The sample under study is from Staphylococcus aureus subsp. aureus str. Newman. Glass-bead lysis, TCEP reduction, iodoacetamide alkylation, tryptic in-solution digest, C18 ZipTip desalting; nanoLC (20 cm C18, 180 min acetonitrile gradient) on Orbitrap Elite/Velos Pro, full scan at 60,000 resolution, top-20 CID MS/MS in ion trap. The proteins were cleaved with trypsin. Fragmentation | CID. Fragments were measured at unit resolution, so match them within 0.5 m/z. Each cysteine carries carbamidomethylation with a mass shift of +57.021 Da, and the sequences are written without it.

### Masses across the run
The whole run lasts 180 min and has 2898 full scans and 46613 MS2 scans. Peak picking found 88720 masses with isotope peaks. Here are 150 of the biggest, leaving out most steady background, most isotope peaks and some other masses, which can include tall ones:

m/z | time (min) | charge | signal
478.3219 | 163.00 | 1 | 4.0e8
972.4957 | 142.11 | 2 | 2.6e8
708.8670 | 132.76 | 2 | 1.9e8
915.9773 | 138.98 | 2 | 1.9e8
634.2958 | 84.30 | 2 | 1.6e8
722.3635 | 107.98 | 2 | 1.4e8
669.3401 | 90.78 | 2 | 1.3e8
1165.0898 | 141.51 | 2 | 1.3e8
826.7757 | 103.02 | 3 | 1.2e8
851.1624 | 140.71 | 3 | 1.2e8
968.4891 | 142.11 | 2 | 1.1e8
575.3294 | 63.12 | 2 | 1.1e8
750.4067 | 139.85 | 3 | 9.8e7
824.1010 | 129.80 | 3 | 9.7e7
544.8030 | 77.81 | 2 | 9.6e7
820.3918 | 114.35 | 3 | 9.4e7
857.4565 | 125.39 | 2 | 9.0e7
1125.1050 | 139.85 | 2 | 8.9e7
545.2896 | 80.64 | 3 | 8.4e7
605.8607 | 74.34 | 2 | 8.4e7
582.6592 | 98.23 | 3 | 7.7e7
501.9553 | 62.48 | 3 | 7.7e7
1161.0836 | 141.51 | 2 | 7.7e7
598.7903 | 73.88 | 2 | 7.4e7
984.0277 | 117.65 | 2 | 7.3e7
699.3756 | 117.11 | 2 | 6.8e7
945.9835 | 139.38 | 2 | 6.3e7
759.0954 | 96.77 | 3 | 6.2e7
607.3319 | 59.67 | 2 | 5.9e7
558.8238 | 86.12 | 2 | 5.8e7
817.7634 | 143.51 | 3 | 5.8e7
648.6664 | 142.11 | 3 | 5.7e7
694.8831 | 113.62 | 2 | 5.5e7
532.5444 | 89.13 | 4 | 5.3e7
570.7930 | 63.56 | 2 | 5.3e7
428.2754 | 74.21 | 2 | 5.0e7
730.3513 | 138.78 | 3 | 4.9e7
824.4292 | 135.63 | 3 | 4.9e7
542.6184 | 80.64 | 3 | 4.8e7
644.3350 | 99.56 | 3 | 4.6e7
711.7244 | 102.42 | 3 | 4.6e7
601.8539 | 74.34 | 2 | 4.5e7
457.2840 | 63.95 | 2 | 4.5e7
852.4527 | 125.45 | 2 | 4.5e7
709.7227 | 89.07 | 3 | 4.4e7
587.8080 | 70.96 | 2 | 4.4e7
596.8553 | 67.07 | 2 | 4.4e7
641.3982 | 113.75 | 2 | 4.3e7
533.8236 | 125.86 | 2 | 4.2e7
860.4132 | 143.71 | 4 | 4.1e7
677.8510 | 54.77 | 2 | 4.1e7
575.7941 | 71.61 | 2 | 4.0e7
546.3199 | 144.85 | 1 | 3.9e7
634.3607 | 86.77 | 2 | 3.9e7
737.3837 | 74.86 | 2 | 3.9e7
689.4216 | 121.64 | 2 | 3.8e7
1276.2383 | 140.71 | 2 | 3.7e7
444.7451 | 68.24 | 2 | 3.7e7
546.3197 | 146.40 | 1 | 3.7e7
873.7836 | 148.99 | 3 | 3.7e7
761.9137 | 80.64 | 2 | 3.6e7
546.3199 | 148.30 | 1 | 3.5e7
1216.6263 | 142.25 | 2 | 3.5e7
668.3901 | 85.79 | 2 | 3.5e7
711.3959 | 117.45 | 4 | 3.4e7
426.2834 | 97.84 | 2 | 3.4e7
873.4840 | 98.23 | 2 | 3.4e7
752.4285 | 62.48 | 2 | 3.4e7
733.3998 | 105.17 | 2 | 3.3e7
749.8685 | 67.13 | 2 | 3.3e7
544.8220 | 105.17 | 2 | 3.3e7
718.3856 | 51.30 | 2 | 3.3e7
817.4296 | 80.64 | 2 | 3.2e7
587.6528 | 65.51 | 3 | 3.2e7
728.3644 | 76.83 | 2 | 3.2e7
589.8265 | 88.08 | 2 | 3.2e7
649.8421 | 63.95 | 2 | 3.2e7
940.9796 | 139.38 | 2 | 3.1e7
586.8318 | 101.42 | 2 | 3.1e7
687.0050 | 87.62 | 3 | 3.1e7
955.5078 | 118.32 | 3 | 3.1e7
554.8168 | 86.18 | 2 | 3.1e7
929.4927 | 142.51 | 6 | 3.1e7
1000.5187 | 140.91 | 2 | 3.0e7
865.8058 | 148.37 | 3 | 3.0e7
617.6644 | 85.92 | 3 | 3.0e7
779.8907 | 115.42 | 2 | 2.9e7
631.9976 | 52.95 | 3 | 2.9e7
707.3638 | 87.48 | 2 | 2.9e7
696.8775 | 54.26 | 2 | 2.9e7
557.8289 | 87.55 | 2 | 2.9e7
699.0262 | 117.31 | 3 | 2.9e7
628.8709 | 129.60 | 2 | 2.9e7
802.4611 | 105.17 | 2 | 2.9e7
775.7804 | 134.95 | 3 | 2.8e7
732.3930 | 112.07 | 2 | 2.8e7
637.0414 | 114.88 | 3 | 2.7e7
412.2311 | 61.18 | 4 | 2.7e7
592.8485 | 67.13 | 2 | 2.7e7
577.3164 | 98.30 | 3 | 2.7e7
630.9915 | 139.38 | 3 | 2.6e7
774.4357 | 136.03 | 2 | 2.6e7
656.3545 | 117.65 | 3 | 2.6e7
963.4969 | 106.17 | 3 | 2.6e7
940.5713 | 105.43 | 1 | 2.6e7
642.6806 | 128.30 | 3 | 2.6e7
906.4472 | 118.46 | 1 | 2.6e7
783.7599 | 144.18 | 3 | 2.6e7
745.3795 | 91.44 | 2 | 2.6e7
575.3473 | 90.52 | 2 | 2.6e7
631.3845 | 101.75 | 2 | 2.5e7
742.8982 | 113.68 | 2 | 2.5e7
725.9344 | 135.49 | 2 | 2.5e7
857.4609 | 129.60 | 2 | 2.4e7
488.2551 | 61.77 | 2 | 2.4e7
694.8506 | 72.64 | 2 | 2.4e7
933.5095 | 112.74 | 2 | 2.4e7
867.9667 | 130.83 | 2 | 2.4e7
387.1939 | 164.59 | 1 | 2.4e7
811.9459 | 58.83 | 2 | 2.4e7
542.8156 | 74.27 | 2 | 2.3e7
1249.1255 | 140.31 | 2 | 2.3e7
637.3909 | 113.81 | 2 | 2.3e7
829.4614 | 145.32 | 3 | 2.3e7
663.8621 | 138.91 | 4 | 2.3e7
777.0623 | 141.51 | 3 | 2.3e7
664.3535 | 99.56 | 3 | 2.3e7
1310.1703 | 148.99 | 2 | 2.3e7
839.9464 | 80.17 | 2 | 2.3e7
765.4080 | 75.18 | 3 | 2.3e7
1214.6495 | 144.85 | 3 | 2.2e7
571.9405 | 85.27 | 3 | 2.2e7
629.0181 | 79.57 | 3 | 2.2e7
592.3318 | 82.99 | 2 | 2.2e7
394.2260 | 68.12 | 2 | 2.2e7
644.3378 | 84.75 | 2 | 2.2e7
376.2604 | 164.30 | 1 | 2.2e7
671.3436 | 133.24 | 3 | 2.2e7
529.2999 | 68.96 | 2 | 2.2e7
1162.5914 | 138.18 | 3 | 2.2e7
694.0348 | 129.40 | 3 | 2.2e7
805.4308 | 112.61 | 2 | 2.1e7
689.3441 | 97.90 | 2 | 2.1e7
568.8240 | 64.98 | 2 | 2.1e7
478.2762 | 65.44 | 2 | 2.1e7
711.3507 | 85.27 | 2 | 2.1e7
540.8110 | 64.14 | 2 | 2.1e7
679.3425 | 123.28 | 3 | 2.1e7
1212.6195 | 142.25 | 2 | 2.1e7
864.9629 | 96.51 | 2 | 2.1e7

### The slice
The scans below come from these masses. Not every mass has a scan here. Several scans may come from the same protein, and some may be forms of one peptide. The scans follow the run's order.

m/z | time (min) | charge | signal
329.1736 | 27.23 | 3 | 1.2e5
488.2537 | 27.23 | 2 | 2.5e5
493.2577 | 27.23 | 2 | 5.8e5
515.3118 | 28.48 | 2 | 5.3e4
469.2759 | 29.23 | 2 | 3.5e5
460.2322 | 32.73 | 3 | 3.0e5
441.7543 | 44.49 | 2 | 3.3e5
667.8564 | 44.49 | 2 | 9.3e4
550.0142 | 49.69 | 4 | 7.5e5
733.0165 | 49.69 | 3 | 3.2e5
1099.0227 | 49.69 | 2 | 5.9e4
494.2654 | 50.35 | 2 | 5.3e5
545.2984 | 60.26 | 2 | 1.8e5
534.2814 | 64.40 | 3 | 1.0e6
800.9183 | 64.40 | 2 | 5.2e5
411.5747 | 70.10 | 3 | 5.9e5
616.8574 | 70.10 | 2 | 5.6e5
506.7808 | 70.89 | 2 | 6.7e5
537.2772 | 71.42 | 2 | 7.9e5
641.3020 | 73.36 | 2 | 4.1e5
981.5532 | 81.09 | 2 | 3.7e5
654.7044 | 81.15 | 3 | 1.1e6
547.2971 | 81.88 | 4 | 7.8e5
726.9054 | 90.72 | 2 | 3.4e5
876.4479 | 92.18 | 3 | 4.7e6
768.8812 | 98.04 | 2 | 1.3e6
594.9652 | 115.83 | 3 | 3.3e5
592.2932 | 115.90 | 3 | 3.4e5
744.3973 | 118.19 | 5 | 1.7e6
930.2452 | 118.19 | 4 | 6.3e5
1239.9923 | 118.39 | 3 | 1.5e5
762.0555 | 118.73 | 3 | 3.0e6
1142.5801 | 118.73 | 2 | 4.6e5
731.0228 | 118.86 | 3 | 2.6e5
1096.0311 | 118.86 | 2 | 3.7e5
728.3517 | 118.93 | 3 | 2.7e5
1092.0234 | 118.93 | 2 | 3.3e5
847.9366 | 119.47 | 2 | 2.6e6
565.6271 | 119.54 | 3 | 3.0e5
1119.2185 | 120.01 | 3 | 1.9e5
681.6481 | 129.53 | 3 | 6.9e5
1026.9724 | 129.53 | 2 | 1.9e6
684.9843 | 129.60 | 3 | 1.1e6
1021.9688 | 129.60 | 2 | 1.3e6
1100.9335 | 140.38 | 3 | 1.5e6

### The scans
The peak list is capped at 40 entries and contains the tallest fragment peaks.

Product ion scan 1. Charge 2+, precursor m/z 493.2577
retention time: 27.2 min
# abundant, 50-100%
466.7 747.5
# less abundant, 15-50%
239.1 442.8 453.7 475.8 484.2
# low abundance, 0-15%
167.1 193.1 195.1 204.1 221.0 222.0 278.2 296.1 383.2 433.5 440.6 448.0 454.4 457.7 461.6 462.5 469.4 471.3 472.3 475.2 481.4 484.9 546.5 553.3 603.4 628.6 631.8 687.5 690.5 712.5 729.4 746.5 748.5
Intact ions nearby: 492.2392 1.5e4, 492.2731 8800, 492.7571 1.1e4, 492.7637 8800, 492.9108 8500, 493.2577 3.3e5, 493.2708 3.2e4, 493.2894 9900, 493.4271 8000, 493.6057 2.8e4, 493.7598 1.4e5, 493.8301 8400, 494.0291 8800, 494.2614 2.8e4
Peaks accounted for: 747.5 y7+; 484.2 prec-H2O++; 239.1 b2+; 442.8 y8++; 690.5 y6+; 433.5 y3+; 603.4 y5+; 296.1 b3+; 167.1 y1-H2O+; 748.5 y7+ M+1; 729.4 y7-H2O+; 553.3 b6+
Matches:
1. THGSGLFTR[+10.0083] [99%]

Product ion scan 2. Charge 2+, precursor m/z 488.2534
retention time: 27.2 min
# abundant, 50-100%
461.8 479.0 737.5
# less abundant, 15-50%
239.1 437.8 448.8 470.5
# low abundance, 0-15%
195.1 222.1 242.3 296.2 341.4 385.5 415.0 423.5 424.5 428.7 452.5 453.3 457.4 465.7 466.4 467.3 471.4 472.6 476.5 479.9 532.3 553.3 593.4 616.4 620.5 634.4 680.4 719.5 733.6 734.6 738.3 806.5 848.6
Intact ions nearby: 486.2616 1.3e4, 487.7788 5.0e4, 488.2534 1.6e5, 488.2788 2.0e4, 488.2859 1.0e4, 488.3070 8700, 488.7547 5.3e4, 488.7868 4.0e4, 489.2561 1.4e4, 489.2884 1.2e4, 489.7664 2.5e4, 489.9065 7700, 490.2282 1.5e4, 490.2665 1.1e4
Relative to scan 1, this peptide measures about 10.01 Da lighter. Recurring here: scan 1's b2+, b3+ and b6+. Moved by the same mass, divided by the ion's charge: that scan's y5+ to 593.4, y6+ to 680.4, y7+ to 737.5, y8++ to 437.8.
Peaks accounted for: 479.0 prec-H2O++; 737.5 y7+; 239.1 b2+; 437.8 y8++; 680.4 y6+; 593.4 y5+; 296.2 b3+; 738.3 y7+ M+1; 719.5 y7-H2O+; 553.3 b6+
Matches:
1. THGSGLFTR [99%]

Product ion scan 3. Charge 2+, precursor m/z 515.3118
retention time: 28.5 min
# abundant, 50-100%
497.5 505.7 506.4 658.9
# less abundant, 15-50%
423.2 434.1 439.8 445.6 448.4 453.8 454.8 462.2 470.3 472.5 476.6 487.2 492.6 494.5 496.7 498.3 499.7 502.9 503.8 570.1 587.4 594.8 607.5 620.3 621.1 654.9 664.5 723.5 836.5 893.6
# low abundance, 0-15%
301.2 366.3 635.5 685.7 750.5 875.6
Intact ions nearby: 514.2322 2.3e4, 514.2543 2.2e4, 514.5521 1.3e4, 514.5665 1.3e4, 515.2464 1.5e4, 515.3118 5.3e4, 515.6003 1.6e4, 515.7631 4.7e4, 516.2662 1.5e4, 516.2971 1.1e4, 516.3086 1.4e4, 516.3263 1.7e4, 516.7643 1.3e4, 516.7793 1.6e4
Peaks accounted for: 506.4 prec-H2O++; 607.5 b5+; 423.2 y5+; 664.5 b6+; 494.5 b4+; 875.6 b9+; 750.5 y8+; 366.3 y4+; 635.5 y7+
Matches:
1. IR[+10.0083]DVIGPGGK[+8.0142] [99%]

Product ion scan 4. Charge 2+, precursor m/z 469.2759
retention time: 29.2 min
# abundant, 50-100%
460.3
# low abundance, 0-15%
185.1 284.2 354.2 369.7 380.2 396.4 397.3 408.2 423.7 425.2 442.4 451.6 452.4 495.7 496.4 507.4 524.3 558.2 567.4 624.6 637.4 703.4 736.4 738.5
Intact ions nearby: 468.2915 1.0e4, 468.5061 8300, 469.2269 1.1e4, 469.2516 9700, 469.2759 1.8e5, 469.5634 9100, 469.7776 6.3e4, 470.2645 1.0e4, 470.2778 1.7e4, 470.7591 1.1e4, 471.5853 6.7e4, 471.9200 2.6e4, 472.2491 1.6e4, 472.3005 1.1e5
Peaks accounted for: 460.3 prec-H2O++; 397.3 y3+; 496.4 y4+; 425.2 b5-NH3+; 524.3 b6-NH3+; 738.5 y7+; 354.2 b4-NH3+; 284.2 y2+; 624.6 y6+; 736.4 b8-NH3+; 637.4 b7-NH3+; 567.4 y5+; 185.1 y1+
Matches:
1. QANGAVLVR[+10.0083] [99%]

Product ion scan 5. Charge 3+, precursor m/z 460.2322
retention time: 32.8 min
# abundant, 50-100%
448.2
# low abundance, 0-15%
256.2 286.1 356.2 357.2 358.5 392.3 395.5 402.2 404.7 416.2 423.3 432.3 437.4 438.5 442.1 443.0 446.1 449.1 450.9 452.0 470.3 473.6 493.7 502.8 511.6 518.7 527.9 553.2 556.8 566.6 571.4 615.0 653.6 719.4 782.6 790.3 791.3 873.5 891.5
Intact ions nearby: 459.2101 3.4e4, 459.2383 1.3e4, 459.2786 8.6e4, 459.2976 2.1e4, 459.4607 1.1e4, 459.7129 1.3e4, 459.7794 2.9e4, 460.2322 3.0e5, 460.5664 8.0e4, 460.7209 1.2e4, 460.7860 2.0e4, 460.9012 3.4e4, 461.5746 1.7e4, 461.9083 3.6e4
Peaks accounted for: 470.3 y4+; 446.1 b9-H2O++; 357.2 y3+; 571.4 y5+; 790.3 b8-H2O+; 502.8 b10-H2O++; 719.4 b7-H2O+; 432.3 b4-H2O+; 404.7 b8++; 891.5 b9-H2O+; 791.3 b8-H2O+ M+1
Matches:
1. EGR[+10.0083]PGDDATLTAR[+10.0083] [75%]
2. another sequence or form [25%]

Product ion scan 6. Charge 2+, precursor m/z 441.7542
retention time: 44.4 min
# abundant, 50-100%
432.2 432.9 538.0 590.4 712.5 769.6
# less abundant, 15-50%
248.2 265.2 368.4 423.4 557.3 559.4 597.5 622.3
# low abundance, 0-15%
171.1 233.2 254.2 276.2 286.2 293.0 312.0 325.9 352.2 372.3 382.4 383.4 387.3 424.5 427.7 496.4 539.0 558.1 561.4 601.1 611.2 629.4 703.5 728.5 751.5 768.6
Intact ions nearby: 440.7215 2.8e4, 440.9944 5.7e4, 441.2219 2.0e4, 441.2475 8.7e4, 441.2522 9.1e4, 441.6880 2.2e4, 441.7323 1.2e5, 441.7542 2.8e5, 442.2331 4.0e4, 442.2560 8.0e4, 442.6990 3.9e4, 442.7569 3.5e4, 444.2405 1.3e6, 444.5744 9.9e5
Peaks accounted for: 769.6 y7+; 432.9 prec-H2O++; 712.5 y6+; 597.5 y5+; 496.4 y4+; 254.2 y2+; 728.5 b7+; 629.4 b6+; 171.1 b2+; 286.2 b3+; 387.3 b4+; 383.4 y3+; 751.5 y7-H2O+
Matches:
1. IGDTIEVK[+8.0142] [99%]

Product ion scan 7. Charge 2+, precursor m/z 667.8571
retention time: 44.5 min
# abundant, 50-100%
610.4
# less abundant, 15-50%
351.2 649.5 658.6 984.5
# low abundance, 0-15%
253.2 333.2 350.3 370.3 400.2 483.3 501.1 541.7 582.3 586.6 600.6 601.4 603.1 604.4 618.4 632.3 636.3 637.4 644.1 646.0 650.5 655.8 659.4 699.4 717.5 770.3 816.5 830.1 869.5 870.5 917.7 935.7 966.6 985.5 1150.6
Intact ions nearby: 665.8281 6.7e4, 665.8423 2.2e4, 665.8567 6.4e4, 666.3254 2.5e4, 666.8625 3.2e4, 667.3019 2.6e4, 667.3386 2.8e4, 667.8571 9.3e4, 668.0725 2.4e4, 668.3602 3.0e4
Peaks accounted for: 610.4 y10++; 658.6 prec-H2O++; 984.5 b9+; 351.2 y2+; 869.5 b8+; 601.4 y10-H2O++; 333.2 y2-H2O+; 636.3 y5+; 582.3 b5-H2O+; 917.7 y8-H2O+; 770.3 b7+; 699.4 b6+; 985.5 b9+ M+1; 1150.6 b10+; 400.2 b3+; 870.5 b8+ M+1; 717.5 y6-H2O+; 483.3 b4-H2O+; 253.2 b2+; 816.5 y7-H2O+; 501.1 b4+; 618.4 y5-H2O+; 637.4 y5+ M+1; 935.7 y8+; 966.6 b9-H2O+
Matches:
1. DHFTVVAVDR[+10.0083]R[+10.0083] [99%]

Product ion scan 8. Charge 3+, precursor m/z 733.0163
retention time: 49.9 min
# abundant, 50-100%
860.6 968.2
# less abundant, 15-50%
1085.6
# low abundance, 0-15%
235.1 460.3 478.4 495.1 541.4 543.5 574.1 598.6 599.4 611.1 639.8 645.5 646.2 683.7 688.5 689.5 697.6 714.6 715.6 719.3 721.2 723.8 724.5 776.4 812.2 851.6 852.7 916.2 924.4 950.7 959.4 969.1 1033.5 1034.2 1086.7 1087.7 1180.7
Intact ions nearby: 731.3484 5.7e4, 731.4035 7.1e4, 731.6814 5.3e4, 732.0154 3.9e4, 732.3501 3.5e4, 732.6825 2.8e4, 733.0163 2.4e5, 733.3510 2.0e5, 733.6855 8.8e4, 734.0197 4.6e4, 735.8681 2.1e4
Peaks accounted for: 860.6 y14++; 968.2 y16++; 639.8 y16-H2O+++; 1033.5 y17++; 574.1 y14+++; 924.4 y15++; 851.6 y14-H2O++; 646.2 b6+; 812.2 y13++; 460.3 b4-H2O+; 235.1 a2+; 478.4 b4+
Matches:
1. MMSQPADTEEGR[+10.0083]IEQYK[+8.0142]R[+10.0083] [90%]

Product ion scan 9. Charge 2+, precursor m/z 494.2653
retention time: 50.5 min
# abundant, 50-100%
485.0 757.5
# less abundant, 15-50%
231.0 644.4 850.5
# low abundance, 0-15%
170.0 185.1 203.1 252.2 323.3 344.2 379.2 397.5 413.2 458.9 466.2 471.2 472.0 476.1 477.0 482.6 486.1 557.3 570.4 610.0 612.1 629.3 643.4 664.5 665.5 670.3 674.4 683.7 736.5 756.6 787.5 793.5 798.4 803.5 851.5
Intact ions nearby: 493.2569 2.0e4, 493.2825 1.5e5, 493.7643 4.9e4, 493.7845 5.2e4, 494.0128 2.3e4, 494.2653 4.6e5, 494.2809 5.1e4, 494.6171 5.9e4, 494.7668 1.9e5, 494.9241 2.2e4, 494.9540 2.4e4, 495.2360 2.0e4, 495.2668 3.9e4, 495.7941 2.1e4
Peaks accounted for: 757.5 y7+; 485.0 prec-H2O++; 644.4 y6+; 231.0 b2+; 203.1 a2+; 344.2 b3+; 557.3 y5+; 252.2 y2+; 323.3 y3+; 413.2 b4-H2O+; 736.5 b7+
Matches:
1. TELSAYAPK[+8.0142] [99%]

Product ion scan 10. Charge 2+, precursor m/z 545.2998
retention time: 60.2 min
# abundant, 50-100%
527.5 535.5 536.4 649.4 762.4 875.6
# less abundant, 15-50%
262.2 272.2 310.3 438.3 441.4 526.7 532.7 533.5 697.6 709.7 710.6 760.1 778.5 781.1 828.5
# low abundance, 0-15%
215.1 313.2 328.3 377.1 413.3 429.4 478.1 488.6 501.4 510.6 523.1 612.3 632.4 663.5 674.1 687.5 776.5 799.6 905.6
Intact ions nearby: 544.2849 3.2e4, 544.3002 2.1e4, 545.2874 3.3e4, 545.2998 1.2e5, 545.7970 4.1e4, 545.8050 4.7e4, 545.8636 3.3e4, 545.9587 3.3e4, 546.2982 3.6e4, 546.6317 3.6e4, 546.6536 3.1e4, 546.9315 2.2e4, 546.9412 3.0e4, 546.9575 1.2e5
Peaks accounted for: 649.4 y6+; 536.4 prec-H2O++; 875.6 y8+; 762.4 y7+; 438.3 y8++; 310.3 b3-H2O+; 828.5 b8+; 441.4 b4+; 262.2 y2+; 215.1 b2+; 413.3 a4+; 328.3 b3+; 612.3 b6+; 377.1 y3+
Matches:
1. ITLLNGTDSR [99%]

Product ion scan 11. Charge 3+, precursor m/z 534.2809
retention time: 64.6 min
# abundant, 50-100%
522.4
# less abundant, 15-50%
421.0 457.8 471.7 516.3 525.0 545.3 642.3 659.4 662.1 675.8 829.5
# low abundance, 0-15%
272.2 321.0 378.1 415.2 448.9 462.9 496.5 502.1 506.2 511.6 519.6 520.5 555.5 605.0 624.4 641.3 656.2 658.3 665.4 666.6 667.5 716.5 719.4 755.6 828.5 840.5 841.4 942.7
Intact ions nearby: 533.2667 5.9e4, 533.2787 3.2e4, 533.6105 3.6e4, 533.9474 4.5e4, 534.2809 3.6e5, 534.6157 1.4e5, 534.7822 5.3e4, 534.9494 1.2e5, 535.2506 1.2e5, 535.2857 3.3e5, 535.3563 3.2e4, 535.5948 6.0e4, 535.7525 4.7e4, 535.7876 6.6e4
Peaks accounted for: 829.5 b7+; 659.4 y6+; 471.7 b8++; 545.3 y5+; 675.8 y12++; 642.3 y6-NH3+; 641.3 y6-H2O+; 942.7 b8+; 272.2 y2+; 665.4 b12++; 415.2 b7++; 462.9 b8-H2O++; 719.4 y13++; 716.5 b6+
Matches:
1. YSDK[+8.0142]ITLLNGTDSR[+10.0083] [99%]

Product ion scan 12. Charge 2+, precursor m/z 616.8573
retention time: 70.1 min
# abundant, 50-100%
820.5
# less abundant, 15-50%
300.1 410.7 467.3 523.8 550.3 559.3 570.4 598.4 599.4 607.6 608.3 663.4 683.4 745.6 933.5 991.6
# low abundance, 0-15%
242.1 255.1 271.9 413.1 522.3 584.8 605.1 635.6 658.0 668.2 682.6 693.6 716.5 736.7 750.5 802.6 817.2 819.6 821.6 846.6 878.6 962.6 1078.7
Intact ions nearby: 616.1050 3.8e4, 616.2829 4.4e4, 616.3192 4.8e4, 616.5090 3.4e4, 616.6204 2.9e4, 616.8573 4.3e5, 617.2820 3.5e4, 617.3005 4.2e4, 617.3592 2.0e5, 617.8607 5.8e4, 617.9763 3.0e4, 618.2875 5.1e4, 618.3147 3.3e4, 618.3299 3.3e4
Peaks accounted for: 820.5 y7+; 683.4 y6+; 607.6 prec-H2O++; 570.4 y5+; 559.3 y10++; 933.5 y8+; 467.3 y8++; 663.4 b6+; 523.8 y9++; 550.3 b5+; 991.6 b9+; 410.7 y7++; 300.1 b3+; 242.1 y2+; 522.3 a5+; 878.6 b8+; 821.6 y7+ M+1; 750.5 b7+; 1078.7 b10+; 413.1 b4+; 802.6 y7-H2O+
Matches:
1. DALLHISQISK[+8.0142] [99%]

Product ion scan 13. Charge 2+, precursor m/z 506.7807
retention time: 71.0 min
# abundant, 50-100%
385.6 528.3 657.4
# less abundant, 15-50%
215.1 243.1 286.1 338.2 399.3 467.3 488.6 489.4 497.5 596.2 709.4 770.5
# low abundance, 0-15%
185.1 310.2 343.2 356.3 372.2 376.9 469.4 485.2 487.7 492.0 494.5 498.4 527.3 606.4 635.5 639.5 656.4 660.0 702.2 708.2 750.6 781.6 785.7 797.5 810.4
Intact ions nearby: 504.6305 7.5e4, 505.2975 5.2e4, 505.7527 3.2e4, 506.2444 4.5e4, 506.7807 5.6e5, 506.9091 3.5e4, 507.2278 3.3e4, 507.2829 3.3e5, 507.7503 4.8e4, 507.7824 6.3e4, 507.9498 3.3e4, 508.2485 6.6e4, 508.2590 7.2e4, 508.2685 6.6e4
Peaks accounted for: 657.4 y5+; 528.3 y4+; 385.6 y6++; 497.5 prec-H2O++; 770.5 y6+; 399.3 y3+; 286.1 y2+; 338.2 b3-H2O+; 709.4 b6-H2O+; 596.2 b5-H2O+; 243.1 b2+; 467.3 b4-H2O+; 215.1 a2+; 810.4 b7-H2O+; 485.2 b4+; 185.1 y1+; 356.3 b3+
Matches:
1. EIIEEITR[+10.0083] [99%]

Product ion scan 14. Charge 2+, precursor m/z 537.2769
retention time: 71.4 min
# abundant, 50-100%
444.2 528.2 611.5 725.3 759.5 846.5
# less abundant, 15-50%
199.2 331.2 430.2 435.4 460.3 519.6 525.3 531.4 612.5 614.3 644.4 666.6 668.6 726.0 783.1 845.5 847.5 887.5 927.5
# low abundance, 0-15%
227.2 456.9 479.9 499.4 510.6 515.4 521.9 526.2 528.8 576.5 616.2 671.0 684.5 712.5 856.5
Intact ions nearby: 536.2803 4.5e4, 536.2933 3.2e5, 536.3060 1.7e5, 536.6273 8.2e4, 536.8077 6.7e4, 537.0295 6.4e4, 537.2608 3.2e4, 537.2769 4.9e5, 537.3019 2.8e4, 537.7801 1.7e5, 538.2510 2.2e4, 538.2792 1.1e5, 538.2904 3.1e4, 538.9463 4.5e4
Peaks accounted for: 759.5 y7+; 725.3 b7-H2O+; 444.2 y8++; 528.2 prec-H2O++; 531.4 y5+; 460.3 y4+; 644.4 y6+; 887.5 y8+; 430.2 b4+; 331.2 y3+; 525.3 b5-H2O+; 927.5 b9+; 614.3 b6+; 479.9 y9++; 856.5 b8+
Matches:
1. DAQDIAELAK [99%]

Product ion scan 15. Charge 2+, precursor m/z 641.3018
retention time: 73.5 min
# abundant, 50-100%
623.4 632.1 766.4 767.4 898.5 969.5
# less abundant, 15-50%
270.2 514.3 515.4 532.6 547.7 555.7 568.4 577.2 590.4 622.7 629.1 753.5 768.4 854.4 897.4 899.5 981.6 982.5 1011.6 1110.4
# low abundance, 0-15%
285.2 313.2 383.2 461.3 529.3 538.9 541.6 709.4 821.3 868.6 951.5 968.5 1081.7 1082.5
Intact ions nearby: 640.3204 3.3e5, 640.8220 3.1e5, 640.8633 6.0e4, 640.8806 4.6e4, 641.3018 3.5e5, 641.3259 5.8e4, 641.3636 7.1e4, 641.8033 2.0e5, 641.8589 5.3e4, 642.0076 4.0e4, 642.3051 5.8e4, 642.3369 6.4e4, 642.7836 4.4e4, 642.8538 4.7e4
Peaks accounted for: 632.1 prec-H2O++; 969.5 y7+; 854.4 y6+; 753.5 y5+; 590.4 y4+; 1082.5 y8+; 285.2 a4+; 461.3 y3+; 821.3 b8+; 968.5 b9+; 313.2 b4+; 529.3 b6+
Matches:
1. GAALDTYEFER[+10.0083] [99%]

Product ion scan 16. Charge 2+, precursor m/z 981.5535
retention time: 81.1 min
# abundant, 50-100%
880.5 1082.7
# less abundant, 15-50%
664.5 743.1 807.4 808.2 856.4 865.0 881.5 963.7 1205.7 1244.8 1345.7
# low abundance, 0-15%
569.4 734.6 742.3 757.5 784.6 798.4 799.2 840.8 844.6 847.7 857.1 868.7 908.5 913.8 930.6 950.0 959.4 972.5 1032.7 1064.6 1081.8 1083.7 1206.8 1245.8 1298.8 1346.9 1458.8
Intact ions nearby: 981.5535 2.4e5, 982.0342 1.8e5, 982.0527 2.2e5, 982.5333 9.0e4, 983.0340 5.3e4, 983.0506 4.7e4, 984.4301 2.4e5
Peaks accounted for: 880.5 y8+; 1082.7 b9+; 865.0 y15++; 743.1 y13++; 807.4 y14++; 1205.7 y11+; 881.5 y8+ M+1; 664.5 y6+; 1083.7 b9+ M+1; 1064.6 b9-H2O+; 972.5 prec-H2O++; 1298.8 b11+; 784.6 b14++; 1206.8 y11+ M+1; 757.5 b6+
Matches:
1. K[+8.0142]PDEIR[+10.0083]PLDSEVGILPR[+10.0083] [99%]

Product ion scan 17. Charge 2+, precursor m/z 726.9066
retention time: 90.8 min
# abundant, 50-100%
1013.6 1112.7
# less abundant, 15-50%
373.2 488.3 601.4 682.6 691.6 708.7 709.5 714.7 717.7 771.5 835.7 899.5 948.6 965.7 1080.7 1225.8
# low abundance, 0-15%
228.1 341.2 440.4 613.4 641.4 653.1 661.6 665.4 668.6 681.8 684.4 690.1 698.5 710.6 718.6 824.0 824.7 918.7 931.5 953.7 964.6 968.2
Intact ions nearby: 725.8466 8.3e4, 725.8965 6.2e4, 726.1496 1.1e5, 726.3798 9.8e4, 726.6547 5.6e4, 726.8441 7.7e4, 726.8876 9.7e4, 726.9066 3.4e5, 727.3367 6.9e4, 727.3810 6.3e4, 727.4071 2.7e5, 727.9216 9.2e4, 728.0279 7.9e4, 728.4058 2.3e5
Peaks accounted for: 1013.6 y9+; 1112.7 y10+; 373.2 y3+; 717.7 prec-H2O++; 1080.7 b10+; 771.5 y7+; 488.3 y4+; 965.7 b9+; 682.6 b6+; 714.7 y6+; 1225.8 y11+; 835.7 b8-NH3+; 948.6 b9-NH3+; 601.4 y5+; 899.5 y8+; 228.1 b2+; 440.4 b4+; 665.4 b6-NH3+; 613.4 y11++; 341.2 b3+; 661.6 y12-H2O++
Matches:
1. LNIVNQGLLDPEK [99%]

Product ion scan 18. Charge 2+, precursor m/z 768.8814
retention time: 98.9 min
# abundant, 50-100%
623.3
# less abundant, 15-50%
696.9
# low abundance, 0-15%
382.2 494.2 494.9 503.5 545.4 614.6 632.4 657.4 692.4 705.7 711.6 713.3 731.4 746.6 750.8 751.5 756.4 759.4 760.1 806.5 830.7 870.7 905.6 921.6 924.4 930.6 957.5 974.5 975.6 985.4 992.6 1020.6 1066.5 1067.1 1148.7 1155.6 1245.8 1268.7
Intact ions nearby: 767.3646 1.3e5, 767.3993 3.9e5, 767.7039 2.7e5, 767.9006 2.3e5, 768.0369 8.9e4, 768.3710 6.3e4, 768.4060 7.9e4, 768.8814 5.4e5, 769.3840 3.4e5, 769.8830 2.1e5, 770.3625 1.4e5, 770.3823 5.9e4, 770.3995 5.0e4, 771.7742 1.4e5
Peaks accounted for: 623.3 y10++; 696.9 y11++; 1245.8 y10+; 806.5 y6+; 1020.6 y8+; 545.4 y4+; 905.6 y7+; 1268.7 b11+; 731.4 b7+; 974.5 b9-H2O+; 692.4 y5+; 713.3 b7-H2O+; 382.2 y3+; 992.6 b9+; 632.4 b6+; 760.1 prec-H2O++; 1155.6 b10+
Matches:
1. GSFPQDVNFYINK[+8.0142] [99%]

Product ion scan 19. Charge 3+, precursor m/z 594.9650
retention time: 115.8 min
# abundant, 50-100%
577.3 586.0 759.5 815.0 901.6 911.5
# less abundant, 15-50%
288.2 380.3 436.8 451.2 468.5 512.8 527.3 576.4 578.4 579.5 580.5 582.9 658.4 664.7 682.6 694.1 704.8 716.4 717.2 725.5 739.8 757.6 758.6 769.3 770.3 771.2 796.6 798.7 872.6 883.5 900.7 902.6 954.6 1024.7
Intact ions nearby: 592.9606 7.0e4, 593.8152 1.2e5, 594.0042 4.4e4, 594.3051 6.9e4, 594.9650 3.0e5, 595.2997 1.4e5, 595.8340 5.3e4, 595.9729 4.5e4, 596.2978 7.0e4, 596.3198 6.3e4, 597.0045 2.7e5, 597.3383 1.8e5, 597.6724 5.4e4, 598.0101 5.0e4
Peaks accounted for: 911.5 b8+; 759.5 y6+; 815.0 b14++; 512.8 b9++; 436.8 y7++; 1024.7 b9+; 769.3 y13++; 694.1 b12++; 872.6 y7+; 380.3 y6++ or y3-NH3+; 658.4 b11++; 468.5 y4+
Matches:
1. DMHIDDALLYQAIEK[+8.0142] [99%]

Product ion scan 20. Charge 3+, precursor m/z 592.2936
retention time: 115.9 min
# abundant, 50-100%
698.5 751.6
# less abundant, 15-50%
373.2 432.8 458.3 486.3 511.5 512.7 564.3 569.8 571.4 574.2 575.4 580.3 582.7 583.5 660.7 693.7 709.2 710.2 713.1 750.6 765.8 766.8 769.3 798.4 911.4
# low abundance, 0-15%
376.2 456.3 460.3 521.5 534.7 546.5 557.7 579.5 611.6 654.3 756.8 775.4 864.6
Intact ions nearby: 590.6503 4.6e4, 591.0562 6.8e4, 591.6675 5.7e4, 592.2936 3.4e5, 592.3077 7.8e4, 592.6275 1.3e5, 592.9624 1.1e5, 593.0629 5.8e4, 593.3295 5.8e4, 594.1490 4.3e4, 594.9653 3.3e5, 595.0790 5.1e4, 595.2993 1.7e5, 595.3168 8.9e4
Compared with scan 19, this peptide measures about 8.01 Da lighter. Recurring here: scan 19's b8+, b9++ and b12++. Moved by the same mass, divided by the ion's charge: that scan's y4+ to 460.3, y6+ to 751.6, y7+ to 864.6, y7++ to 432.8.
Peaks accounted for: 751.6 y6+; 911.4 b8+; 512.7 b9++; 432.8 y7++; 709.2 b6-H2O+; 693.7 b12++; 750.6 b13++; 798.4 b7+; 864.6 y7+; 456.3 b8++; 460.3 y4+
Matches:
1. DMHIDDALLYQAIEK [99%]

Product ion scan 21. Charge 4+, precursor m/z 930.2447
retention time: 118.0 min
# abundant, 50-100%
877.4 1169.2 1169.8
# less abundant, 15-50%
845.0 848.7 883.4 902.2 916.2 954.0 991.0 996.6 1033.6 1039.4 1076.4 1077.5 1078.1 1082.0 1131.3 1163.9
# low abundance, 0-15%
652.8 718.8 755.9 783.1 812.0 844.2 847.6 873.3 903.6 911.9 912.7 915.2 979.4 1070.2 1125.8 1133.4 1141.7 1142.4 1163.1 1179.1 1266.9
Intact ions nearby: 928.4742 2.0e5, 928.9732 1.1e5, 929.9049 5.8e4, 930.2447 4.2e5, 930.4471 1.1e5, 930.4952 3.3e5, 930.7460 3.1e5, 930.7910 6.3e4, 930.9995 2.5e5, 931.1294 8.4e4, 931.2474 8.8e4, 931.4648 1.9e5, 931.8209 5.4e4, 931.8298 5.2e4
Peaks accounted for: 1039.4 y26+++; 996.6 y25+++; 1131.3 y28+++; 916.2 y23+++; 954.0 y24+++ or b24-H2O+++; 845.0 y21+++; 1082.0 y27+++; 883.4 y22+++; 911.9 y15++; 652.8 y11++; 847.6 y14++; 1266.9 y21++; 1141.7 y19++; 979.4 y16++
Matches:
1. LVDFQQQIVDHIQPVK[+8.0142]QEFIPAER[+10.0083]DEALVER[+10.0083] [99%]

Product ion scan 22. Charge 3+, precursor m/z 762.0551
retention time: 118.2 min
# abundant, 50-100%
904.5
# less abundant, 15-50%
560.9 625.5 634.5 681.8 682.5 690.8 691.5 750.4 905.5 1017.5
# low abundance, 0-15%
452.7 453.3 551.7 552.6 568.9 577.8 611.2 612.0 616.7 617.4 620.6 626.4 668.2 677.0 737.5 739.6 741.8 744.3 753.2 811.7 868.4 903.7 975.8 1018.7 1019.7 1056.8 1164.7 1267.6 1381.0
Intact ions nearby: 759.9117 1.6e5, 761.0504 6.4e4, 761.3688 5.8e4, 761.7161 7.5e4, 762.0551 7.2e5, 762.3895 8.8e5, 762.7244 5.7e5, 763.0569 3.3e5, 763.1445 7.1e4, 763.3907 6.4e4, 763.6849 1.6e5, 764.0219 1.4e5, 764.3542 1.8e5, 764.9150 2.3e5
Peaks accounted for: 904.5 y7+; 625.5 b11-H2O++; 634.5 b11++; 1017.5 y8+; 560.9 b10++; 452.7 y7++; 1018.7 y8+ M+1; 1267.6 b11+; 739.6 b13++; 1164.7 y9+
Matches:
1. IAFHEPPINTFLPDSTYWK[+8.0142] [90%]

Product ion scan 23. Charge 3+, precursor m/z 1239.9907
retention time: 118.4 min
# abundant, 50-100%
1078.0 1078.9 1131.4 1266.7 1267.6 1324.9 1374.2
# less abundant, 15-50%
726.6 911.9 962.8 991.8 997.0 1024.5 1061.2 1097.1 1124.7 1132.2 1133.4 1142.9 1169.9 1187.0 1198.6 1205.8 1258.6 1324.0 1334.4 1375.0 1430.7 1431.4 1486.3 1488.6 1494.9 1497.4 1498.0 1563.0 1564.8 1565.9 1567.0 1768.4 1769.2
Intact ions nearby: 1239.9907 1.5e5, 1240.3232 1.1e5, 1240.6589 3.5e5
Peaks accounted for: 1374.2 y23++; 1266.7 y21++; 1078.0 y18++; 1430.7 y24++; 1198.6 y20++; 1324.0 y22++; 997.0 y25+++; 1564.8 b13+
Matches:
1. LVDFQQQIVDHIQPVKQEFIPVERDEALVER [60%]
2. another sequence or form [40%]

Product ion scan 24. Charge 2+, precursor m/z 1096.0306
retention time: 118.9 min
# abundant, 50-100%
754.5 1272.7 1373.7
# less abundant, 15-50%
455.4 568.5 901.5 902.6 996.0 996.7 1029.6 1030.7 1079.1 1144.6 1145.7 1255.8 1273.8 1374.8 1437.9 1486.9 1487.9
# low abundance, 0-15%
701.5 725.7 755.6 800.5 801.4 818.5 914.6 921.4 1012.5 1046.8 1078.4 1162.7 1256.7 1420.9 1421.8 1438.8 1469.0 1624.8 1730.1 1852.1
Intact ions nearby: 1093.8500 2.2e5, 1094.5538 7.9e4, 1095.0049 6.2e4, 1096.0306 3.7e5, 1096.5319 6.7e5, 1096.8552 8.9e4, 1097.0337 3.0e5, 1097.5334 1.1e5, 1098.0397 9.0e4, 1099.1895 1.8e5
Peaks accounted for: 1373.7 y11+; 1272.7 y10+; 754.5 y6+; 1144.6 y9+; 1374.8 y11+ M+1; 901.5 y7+; 1486.9 y12+; 1029.6 y8+; 568.5 y5+; 1273.8 y10+ M+1; 996.0 y16++; 1437.9 b12+; 455.4 y4+; 1255.8 y10-NH3+; 1487.9 y12+ M+1; 1438.8 b12+ M+1; 801.4 b7-NH3+; 1012.5 y8-NH3+; 1162.7 b10+; 755.6 y6+ M+1; 1046.8 y17++; 1420.9 b12-NH3+; 1730.1 y14+; 818.5 b7+; 1256.7 y10-NH3+ M+1; 800.5 b7-H2O+
Matches:
1. VTFNDQLTQDQFWLNGEK[+8.0142] [99%]

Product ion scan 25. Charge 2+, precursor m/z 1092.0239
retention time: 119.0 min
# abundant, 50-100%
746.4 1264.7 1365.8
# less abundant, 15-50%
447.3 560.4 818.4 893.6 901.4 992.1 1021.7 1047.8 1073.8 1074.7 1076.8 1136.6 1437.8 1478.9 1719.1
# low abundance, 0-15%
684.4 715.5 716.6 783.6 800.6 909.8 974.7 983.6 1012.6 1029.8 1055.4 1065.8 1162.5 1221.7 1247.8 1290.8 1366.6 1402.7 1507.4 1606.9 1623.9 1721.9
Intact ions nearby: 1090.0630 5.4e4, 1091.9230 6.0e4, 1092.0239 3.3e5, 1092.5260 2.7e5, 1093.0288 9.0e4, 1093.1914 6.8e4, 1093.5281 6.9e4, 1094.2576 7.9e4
Relative to scan 24, this peptide measures about 8.01 Da lighter. Shared peaks include that scan's b7+ and b12+. Shifted by that mass: scan 24's y4+ to 447.3, y6+ to 746.4, y7+ to 893.6, y8+ to 1021.7, y9+ to 1136.6.
Peaks accounted for: 1365.8 y11+; 1264.7 y10+; 746.4 y6+; 1136.6 y9+; 1021.7 y8+; 893.6 y7+; 1478.9 y12+; 560.4 y5+ or b5-NH3+; 1047.8 b9+; 1437.8 b12+; 447.3 y4+; 992.1 y16++; 818.4 b7+; 1247.8 y10-NH3+; 1290.8 b11+; 800.6 b7-H2O+; 909.8 y15-H2O++; 1623.9 b13+; 1606.9 y13+; 1366.6 y11+ M+1; 1721.9 y14+
Matches:
1. VTFNDQLTQDQFWLNGEK [99%]

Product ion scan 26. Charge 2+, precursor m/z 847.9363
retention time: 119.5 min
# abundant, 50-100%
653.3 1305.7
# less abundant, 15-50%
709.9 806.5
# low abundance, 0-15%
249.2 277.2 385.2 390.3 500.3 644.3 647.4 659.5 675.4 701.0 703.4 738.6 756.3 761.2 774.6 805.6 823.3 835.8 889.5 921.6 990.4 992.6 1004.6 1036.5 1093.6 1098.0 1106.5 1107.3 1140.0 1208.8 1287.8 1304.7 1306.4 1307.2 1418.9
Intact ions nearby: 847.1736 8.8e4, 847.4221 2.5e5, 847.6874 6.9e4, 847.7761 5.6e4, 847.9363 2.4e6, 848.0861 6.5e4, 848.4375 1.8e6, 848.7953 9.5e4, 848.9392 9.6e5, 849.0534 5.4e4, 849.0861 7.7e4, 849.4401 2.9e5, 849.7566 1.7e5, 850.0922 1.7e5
Peaks accounted for: 653.3 y11++; 1305.7 y11+; 709.9 y12++; 806.5 y6+; 659.5 y5+; 644.3 y11-H2O++; 921.6 y7+; 992.6 y8+; 277.2 b2+; 1418.9 y12+; 1093.6 y9+; 390.3 b3+; 249.2 a2+; 1036.5 b9+; 1208.8 y10+; 889.5 b8+; 1287.8 y11-H2O+; 703.4 b6+; 774.6 b7+
Matches:
1. YIIPDTADFPYTIR[+10.0083] [99%]

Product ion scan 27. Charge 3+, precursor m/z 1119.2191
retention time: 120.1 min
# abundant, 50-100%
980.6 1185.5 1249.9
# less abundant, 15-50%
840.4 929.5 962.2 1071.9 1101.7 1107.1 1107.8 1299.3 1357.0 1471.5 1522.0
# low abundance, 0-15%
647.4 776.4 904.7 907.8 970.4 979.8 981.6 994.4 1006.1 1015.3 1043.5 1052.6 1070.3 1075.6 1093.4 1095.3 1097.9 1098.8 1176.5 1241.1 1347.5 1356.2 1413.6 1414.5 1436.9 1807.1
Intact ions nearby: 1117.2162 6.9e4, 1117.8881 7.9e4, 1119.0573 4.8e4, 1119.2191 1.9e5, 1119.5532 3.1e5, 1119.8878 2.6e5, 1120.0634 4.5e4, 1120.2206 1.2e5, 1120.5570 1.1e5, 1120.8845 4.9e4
Peaks accounted for: 1249.9 y23++; 1185.5 y22++; 980.6 y8+; 1071.9 y19++; 1299.3 y24++; 1107.1 y20++; 1522.0 y28++; 1471.5 y27++; 840.4 b8-H2O+; 1241.1 y23-NH3++ or y23-H2O++; 1093.4 y9+; 1356.2 y25++; 1413.6 y26++; 1807.1 y16+; 1043.5 y18++; 1052.6 y29+++; 981.6 y8+ M+1; 970.4 b9-NH3+; 1075.6 y9-H2O+; 1436.9 y12+
Matches:
1. EALTDDNVEGVAGYDGLSLSQQIPLSEHVYK[+8.0142] [90%]

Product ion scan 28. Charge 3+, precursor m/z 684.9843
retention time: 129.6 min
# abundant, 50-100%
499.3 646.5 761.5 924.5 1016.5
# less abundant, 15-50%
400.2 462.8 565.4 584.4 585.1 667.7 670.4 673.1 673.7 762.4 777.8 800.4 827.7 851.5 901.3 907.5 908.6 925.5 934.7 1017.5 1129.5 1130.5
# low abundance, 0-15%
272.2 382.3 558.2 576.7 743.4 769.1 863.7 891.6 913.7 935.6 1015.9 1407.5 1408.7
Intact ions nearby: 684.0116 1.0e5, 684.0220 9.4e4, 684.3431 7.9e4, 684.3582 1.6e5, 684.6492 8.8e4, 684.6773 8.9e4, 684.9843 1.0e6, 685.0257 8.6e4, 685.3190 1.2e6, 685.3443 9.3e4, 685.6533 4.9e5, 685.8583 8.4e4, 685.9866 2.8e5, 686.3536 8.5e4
Peaks accounted for: 924.5 y7+; 761.5 y6+; 1016.5 b9+; 646.5 y5+ or b11++; 499.3 y4+; 827.7 b14++; 400.2 y3+; 1129.5 b10+; 565.4 b10++; 925.5 y7+ M+1; 934.7 y15++; 1017.5 b9+ M+1; 1130.5 b10+ M+1; 800.4 b7+; 777.8 b13++; 762.4 y6+ M+1; 901.3 b8+; 907.5 y7-NH3+; 462.8 y7++; 1407.5 b12+; 272.2 y2+; 558.2 b5+; 1408.7 b12+ M+1; 743.4 y6-H2O+; 891.6 b15++; 576.7 y9++; 769.1 b13-H2O++; 382.3 y3-H2O+
Matches:
1. NANEEELTDIYDFVQSR[+10.0083] [99%]

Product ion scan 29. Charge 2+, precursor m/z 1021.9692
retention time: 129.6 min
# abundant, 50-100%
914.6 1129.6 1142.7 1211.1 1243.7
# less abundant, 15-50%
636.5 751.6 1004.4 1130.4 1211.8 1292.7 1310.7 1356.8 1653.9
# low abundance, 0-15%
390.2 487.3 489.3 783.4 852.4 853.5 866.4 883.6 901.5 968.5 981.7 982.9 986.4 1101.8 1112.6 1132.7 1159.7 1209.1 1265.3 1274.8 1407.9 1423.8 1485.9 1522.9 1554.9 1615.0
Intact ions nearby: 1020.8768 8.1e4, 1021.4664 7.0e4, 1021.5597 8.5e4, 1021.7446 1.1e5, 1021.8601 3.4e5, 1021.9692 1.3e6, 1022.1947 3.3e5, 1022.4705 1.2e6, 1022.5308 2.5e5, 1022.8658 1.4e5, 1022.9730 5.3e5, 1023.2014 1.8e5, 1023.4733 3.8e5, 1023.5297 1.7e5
Against scan 28, this peptide measures about 10.01 Da lighter. Shared peaks include scan 28's b8+, b10+ and b12+. Shifted by that mass: scan 28's y3+ to 390.2, y4+ to 489.3, y6+ to 751.6, y7+ to 914.6.
Peaks accounted for: 914.6 y7+; 1243.7 y10+; 1142.7 y9+; 1129.6 b10+; 1356.8 y11+; 751.6 y6+; 636.5 y5+; 1130.4 b10+ M+1; 1653.9 b14+; 1292.7 b11+; 1615.0 y13+; 1554.9 b13+; 1407.9 b12+; 1485.9 y12+; 489.3 y4+; 390.2 y3+; 1112.6 b10-NH3+; 901.5 b8+; 1274.8 b11-H2O+; 783.4 b7-NH3+; 883.6 b8-H2O+
Matches:
1. NANEEELTDIYDFVQSR [99%]

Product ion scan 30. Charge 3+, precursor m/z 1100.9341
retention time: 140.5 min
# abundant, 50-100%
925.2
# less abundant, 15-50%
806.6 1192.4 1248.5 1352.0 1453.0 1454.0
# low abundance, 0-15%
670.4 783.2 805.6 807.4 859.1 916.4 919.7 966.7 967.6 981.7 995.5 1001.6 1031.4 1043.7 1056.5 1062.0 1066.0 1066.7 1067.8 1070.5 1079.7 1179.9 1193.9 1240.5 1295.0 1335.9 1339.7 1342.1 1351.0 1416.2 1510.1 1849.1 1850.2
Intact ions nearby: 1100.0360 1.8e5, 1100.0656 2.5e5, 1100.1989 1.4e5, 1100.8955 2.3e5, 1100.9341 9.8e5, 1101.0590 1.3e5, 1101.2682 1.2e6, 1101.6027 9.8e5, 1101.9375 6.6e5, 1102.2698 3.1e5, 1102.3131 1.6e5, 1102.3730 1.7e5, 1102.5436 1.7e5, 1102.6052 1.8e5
Peaks accounted for: 925.2 y18++ or b18++; 1453.0 y13+ or b13+; 806.6 y7+; 1248.5 b24++; 1352.0 y12+; 1849.1 b18+ or y18+; 916.4 b18-H2O++ or y18-H2O++; 919.7 y8+; 1339.7 b12+; 1079.7 b10+; 1066.7 y9+; 670.4 b12++; 807.4 y7+ M+1; 1179.9 y10+; 1062.0 b21++; 1510.1 y14+; 981.7 y19++
Matches:
1. YHQVGQGPVLIFIPGANGTGDIFLPLAEQLK[+8.0142] [90%]

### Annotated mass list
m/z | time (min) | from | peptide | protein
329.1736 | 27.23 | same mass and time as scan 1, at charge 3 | THGSGLFTR[+10.0083] | pnp
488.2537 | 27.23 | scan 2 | THGSGLFTR | pnp
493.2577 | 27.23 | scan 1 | THGSGLFTR[+10.0083] | pnp
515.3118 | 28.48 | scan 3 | IR[+10.0083]DVIGPGGK[+8.0142] | pnp
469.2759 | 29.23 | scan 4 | QANGAVLVR[+10.0083] | pnp
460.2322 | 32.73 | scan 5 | EGR[+10.0083]PGDDATLTAR[+10.0083] (uncertain) | pnp, if the peptide is right
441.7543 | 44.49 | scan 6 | IGDTIEVK[+8.0142] | pnp
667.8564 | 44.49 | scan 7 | DHFTVVAVDR[+10.0083]R[+10.0083] | SAV2581
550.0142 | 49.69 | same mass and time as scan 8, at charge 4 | MMSQPADTEEGR[+10.0083]IEQYK[+8.0142]R[+10.0083] | SAV2581
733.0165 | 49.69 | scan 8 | MMSQPADTEEGR[+10.0083]IEQYK[+8.0142]R[+10.0083] | SAV2581
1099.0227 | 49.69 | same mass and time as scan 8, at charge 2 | MMSQPADTEEGR[+10.0083]IEQYK[+8.0142]R[+10.0083] | SAV2581
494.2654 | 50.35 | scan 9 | TELSAYAPK[+8.0142] | pnp
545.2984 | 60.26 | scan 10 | ITLLNGTDSR | SAV2581
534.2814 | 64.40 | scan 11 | YSDK[+8.0142]ITLLNGTDSR[+10.0083] | SAV2581
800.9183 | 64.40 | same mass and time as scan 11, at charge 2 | YSDK[+8.0142]ITLLNGTDSR[+10.0083] | SAV2581
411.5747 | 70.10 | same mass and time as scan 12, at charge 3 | DALLHISQISK[+8.0142] | pnp
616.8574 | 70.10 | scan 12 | DALLHISQISK[+8.0142] | pnp
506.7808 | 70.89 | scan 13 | EIIEEITR[+10.0083] | pnp
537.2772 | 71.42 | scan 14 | DAQDIAELAK | SAV2581
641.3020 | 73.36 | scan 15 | GAALDTYEFER[+10.0083] | D-lactate dehydrogenase (A0A0H3KAJ0)
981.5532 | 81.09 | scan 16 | K[+8.0142]PDEIR[+10.0083]PLDSEVGILPR[+10.0083] | pnp
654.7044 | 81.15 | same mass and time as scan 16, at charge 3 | K[+8.0142]PDEIR[+10.0083]PLDSEVGILPR[+10.0083] | pnp
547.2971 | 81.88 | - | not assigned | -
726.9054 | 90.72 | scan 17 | LNIVNQGLLDPEK | Uncharacterized protein (A0A0H3KDS2)
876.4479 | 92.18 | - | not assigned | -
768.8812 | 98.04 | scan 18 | GSFPQDVNFYINK[+8.0142] | SAV2581
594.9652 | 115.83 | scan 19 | DMHIDDALLYQAIEK[+8.0142] | Nitroreductase family protein (A0A0H3KBN0)
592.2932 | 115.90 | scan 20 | DMHIDDALLYQAIEK | Nitroreductase family protein (A0A0H3KBN0)
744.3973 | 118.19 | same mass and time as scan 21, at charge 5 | LVDFQQQIVDHIQPVK[+8.0142]QEFIPAER[+10.0083]DEALVER[+10.0083] | pnp
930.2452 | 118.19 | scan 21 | LVDFQQQIVDHIQPVK[+8.0142]QEFIPAER[+10.0083]DEALVER[+10.0083] | pnp
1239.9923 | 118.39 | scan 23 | LVDFQQQIVDHIQPVKQEFIPVERDEALVER (uncertain) | -
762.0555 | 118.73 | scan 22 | IAFHEPPINTFLPDSTYWK[+8.0142] | SAV2581
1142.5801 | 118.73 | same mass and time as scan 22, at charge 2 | IAFHEPPINTFLPDSTYWK[+8.0142] | SAV2581
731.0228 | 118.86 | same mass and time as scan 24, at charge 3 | VTFNDQLTQDQFWLNGEK[+8.0142] | mvaD
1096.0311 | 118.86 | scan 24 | VTFNDQLTQDQFWLNGEK[+8.0142] | mvaD
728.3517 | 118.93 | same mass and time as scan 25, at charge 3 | VTFNDQLTQDQFWLNGEK | mvaD
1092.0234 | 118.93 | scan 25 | VTFNDQLTQDQFWLNGEK | mvaD
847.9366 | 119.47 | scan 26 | YIIPDTADFPYTIR[+10.0083] | pnp
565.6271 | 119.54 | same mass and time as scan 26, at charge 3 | YIIPDTADFPYTIR[+10.0083] | pnp
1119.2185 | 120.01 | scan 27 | EALTDDNVEGVAGYDGLSLSQQIPLSEHVYK[+8.0142] | D-lactate dehydrogenase (A0A0H3KAJ0)
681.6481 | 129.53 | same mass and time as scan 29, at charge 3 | NANEEELTDIYDFVQSR | Uncharacterized protein (A0A0H3KDS2)
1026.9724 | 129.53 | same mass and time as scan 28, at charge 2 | NANEEELTDIYDFVQSR[+10.0083] | Uncharacterized protein (A0A0H3KDS2)
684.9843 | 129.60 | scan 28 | NANEEELTDIYDFVQSR[+10.0083] | Uncharacterized protein (A0A0H3KDS2)
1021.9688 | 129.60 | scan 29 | NANEEELTDIYDFVQSR | Uncharacterized protein (A0A0H3KDS2)
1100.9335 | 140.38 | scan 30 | YHQVGQGPVLIFIPGANGTGDIFLPLAEQLK[+8.0142] | SAV2581 (or a close relative)

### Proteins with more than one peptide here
- Scans 1, 2, 3, 4, 6, 9, 12, 13, 16, 21 and 26: 10 peptides of Polyribonucleotide nucleotidyltransferase (pnp, A6QGH3). These scans cover residues 27-35, 215-245, 324-349, 417-430, 550-558, 569-578, 614-621, 650-660 and 672-679 of its 698 residues. Scan 5 may belong here too.
- Scans 7, 8, 10, 11, 14, 18, 22 and 30: 8 peptides of Uncharacterized hydrolase SAV2581 (SAV2581, Q99R57). These scans cover residues 13-54, 81-90, 123-141, 176-193 and 218-244 of its 276 residues. 1 of the peptides could also come from a close relative.
- Scans 15 and 27: 2 peptides of D-lactate dehydrogenase (NWMN_2459, A0A0H3KAJ0). These scans cover residues 33-63 and 257-267 of its 332 residues.
- Scans 17, 28 and 29: 2 peptides of Uncharacterized protein (NWMN_1818, A0A0H3KDS2). These scans cover residues 14-26 and 29-45 of its 66 residues.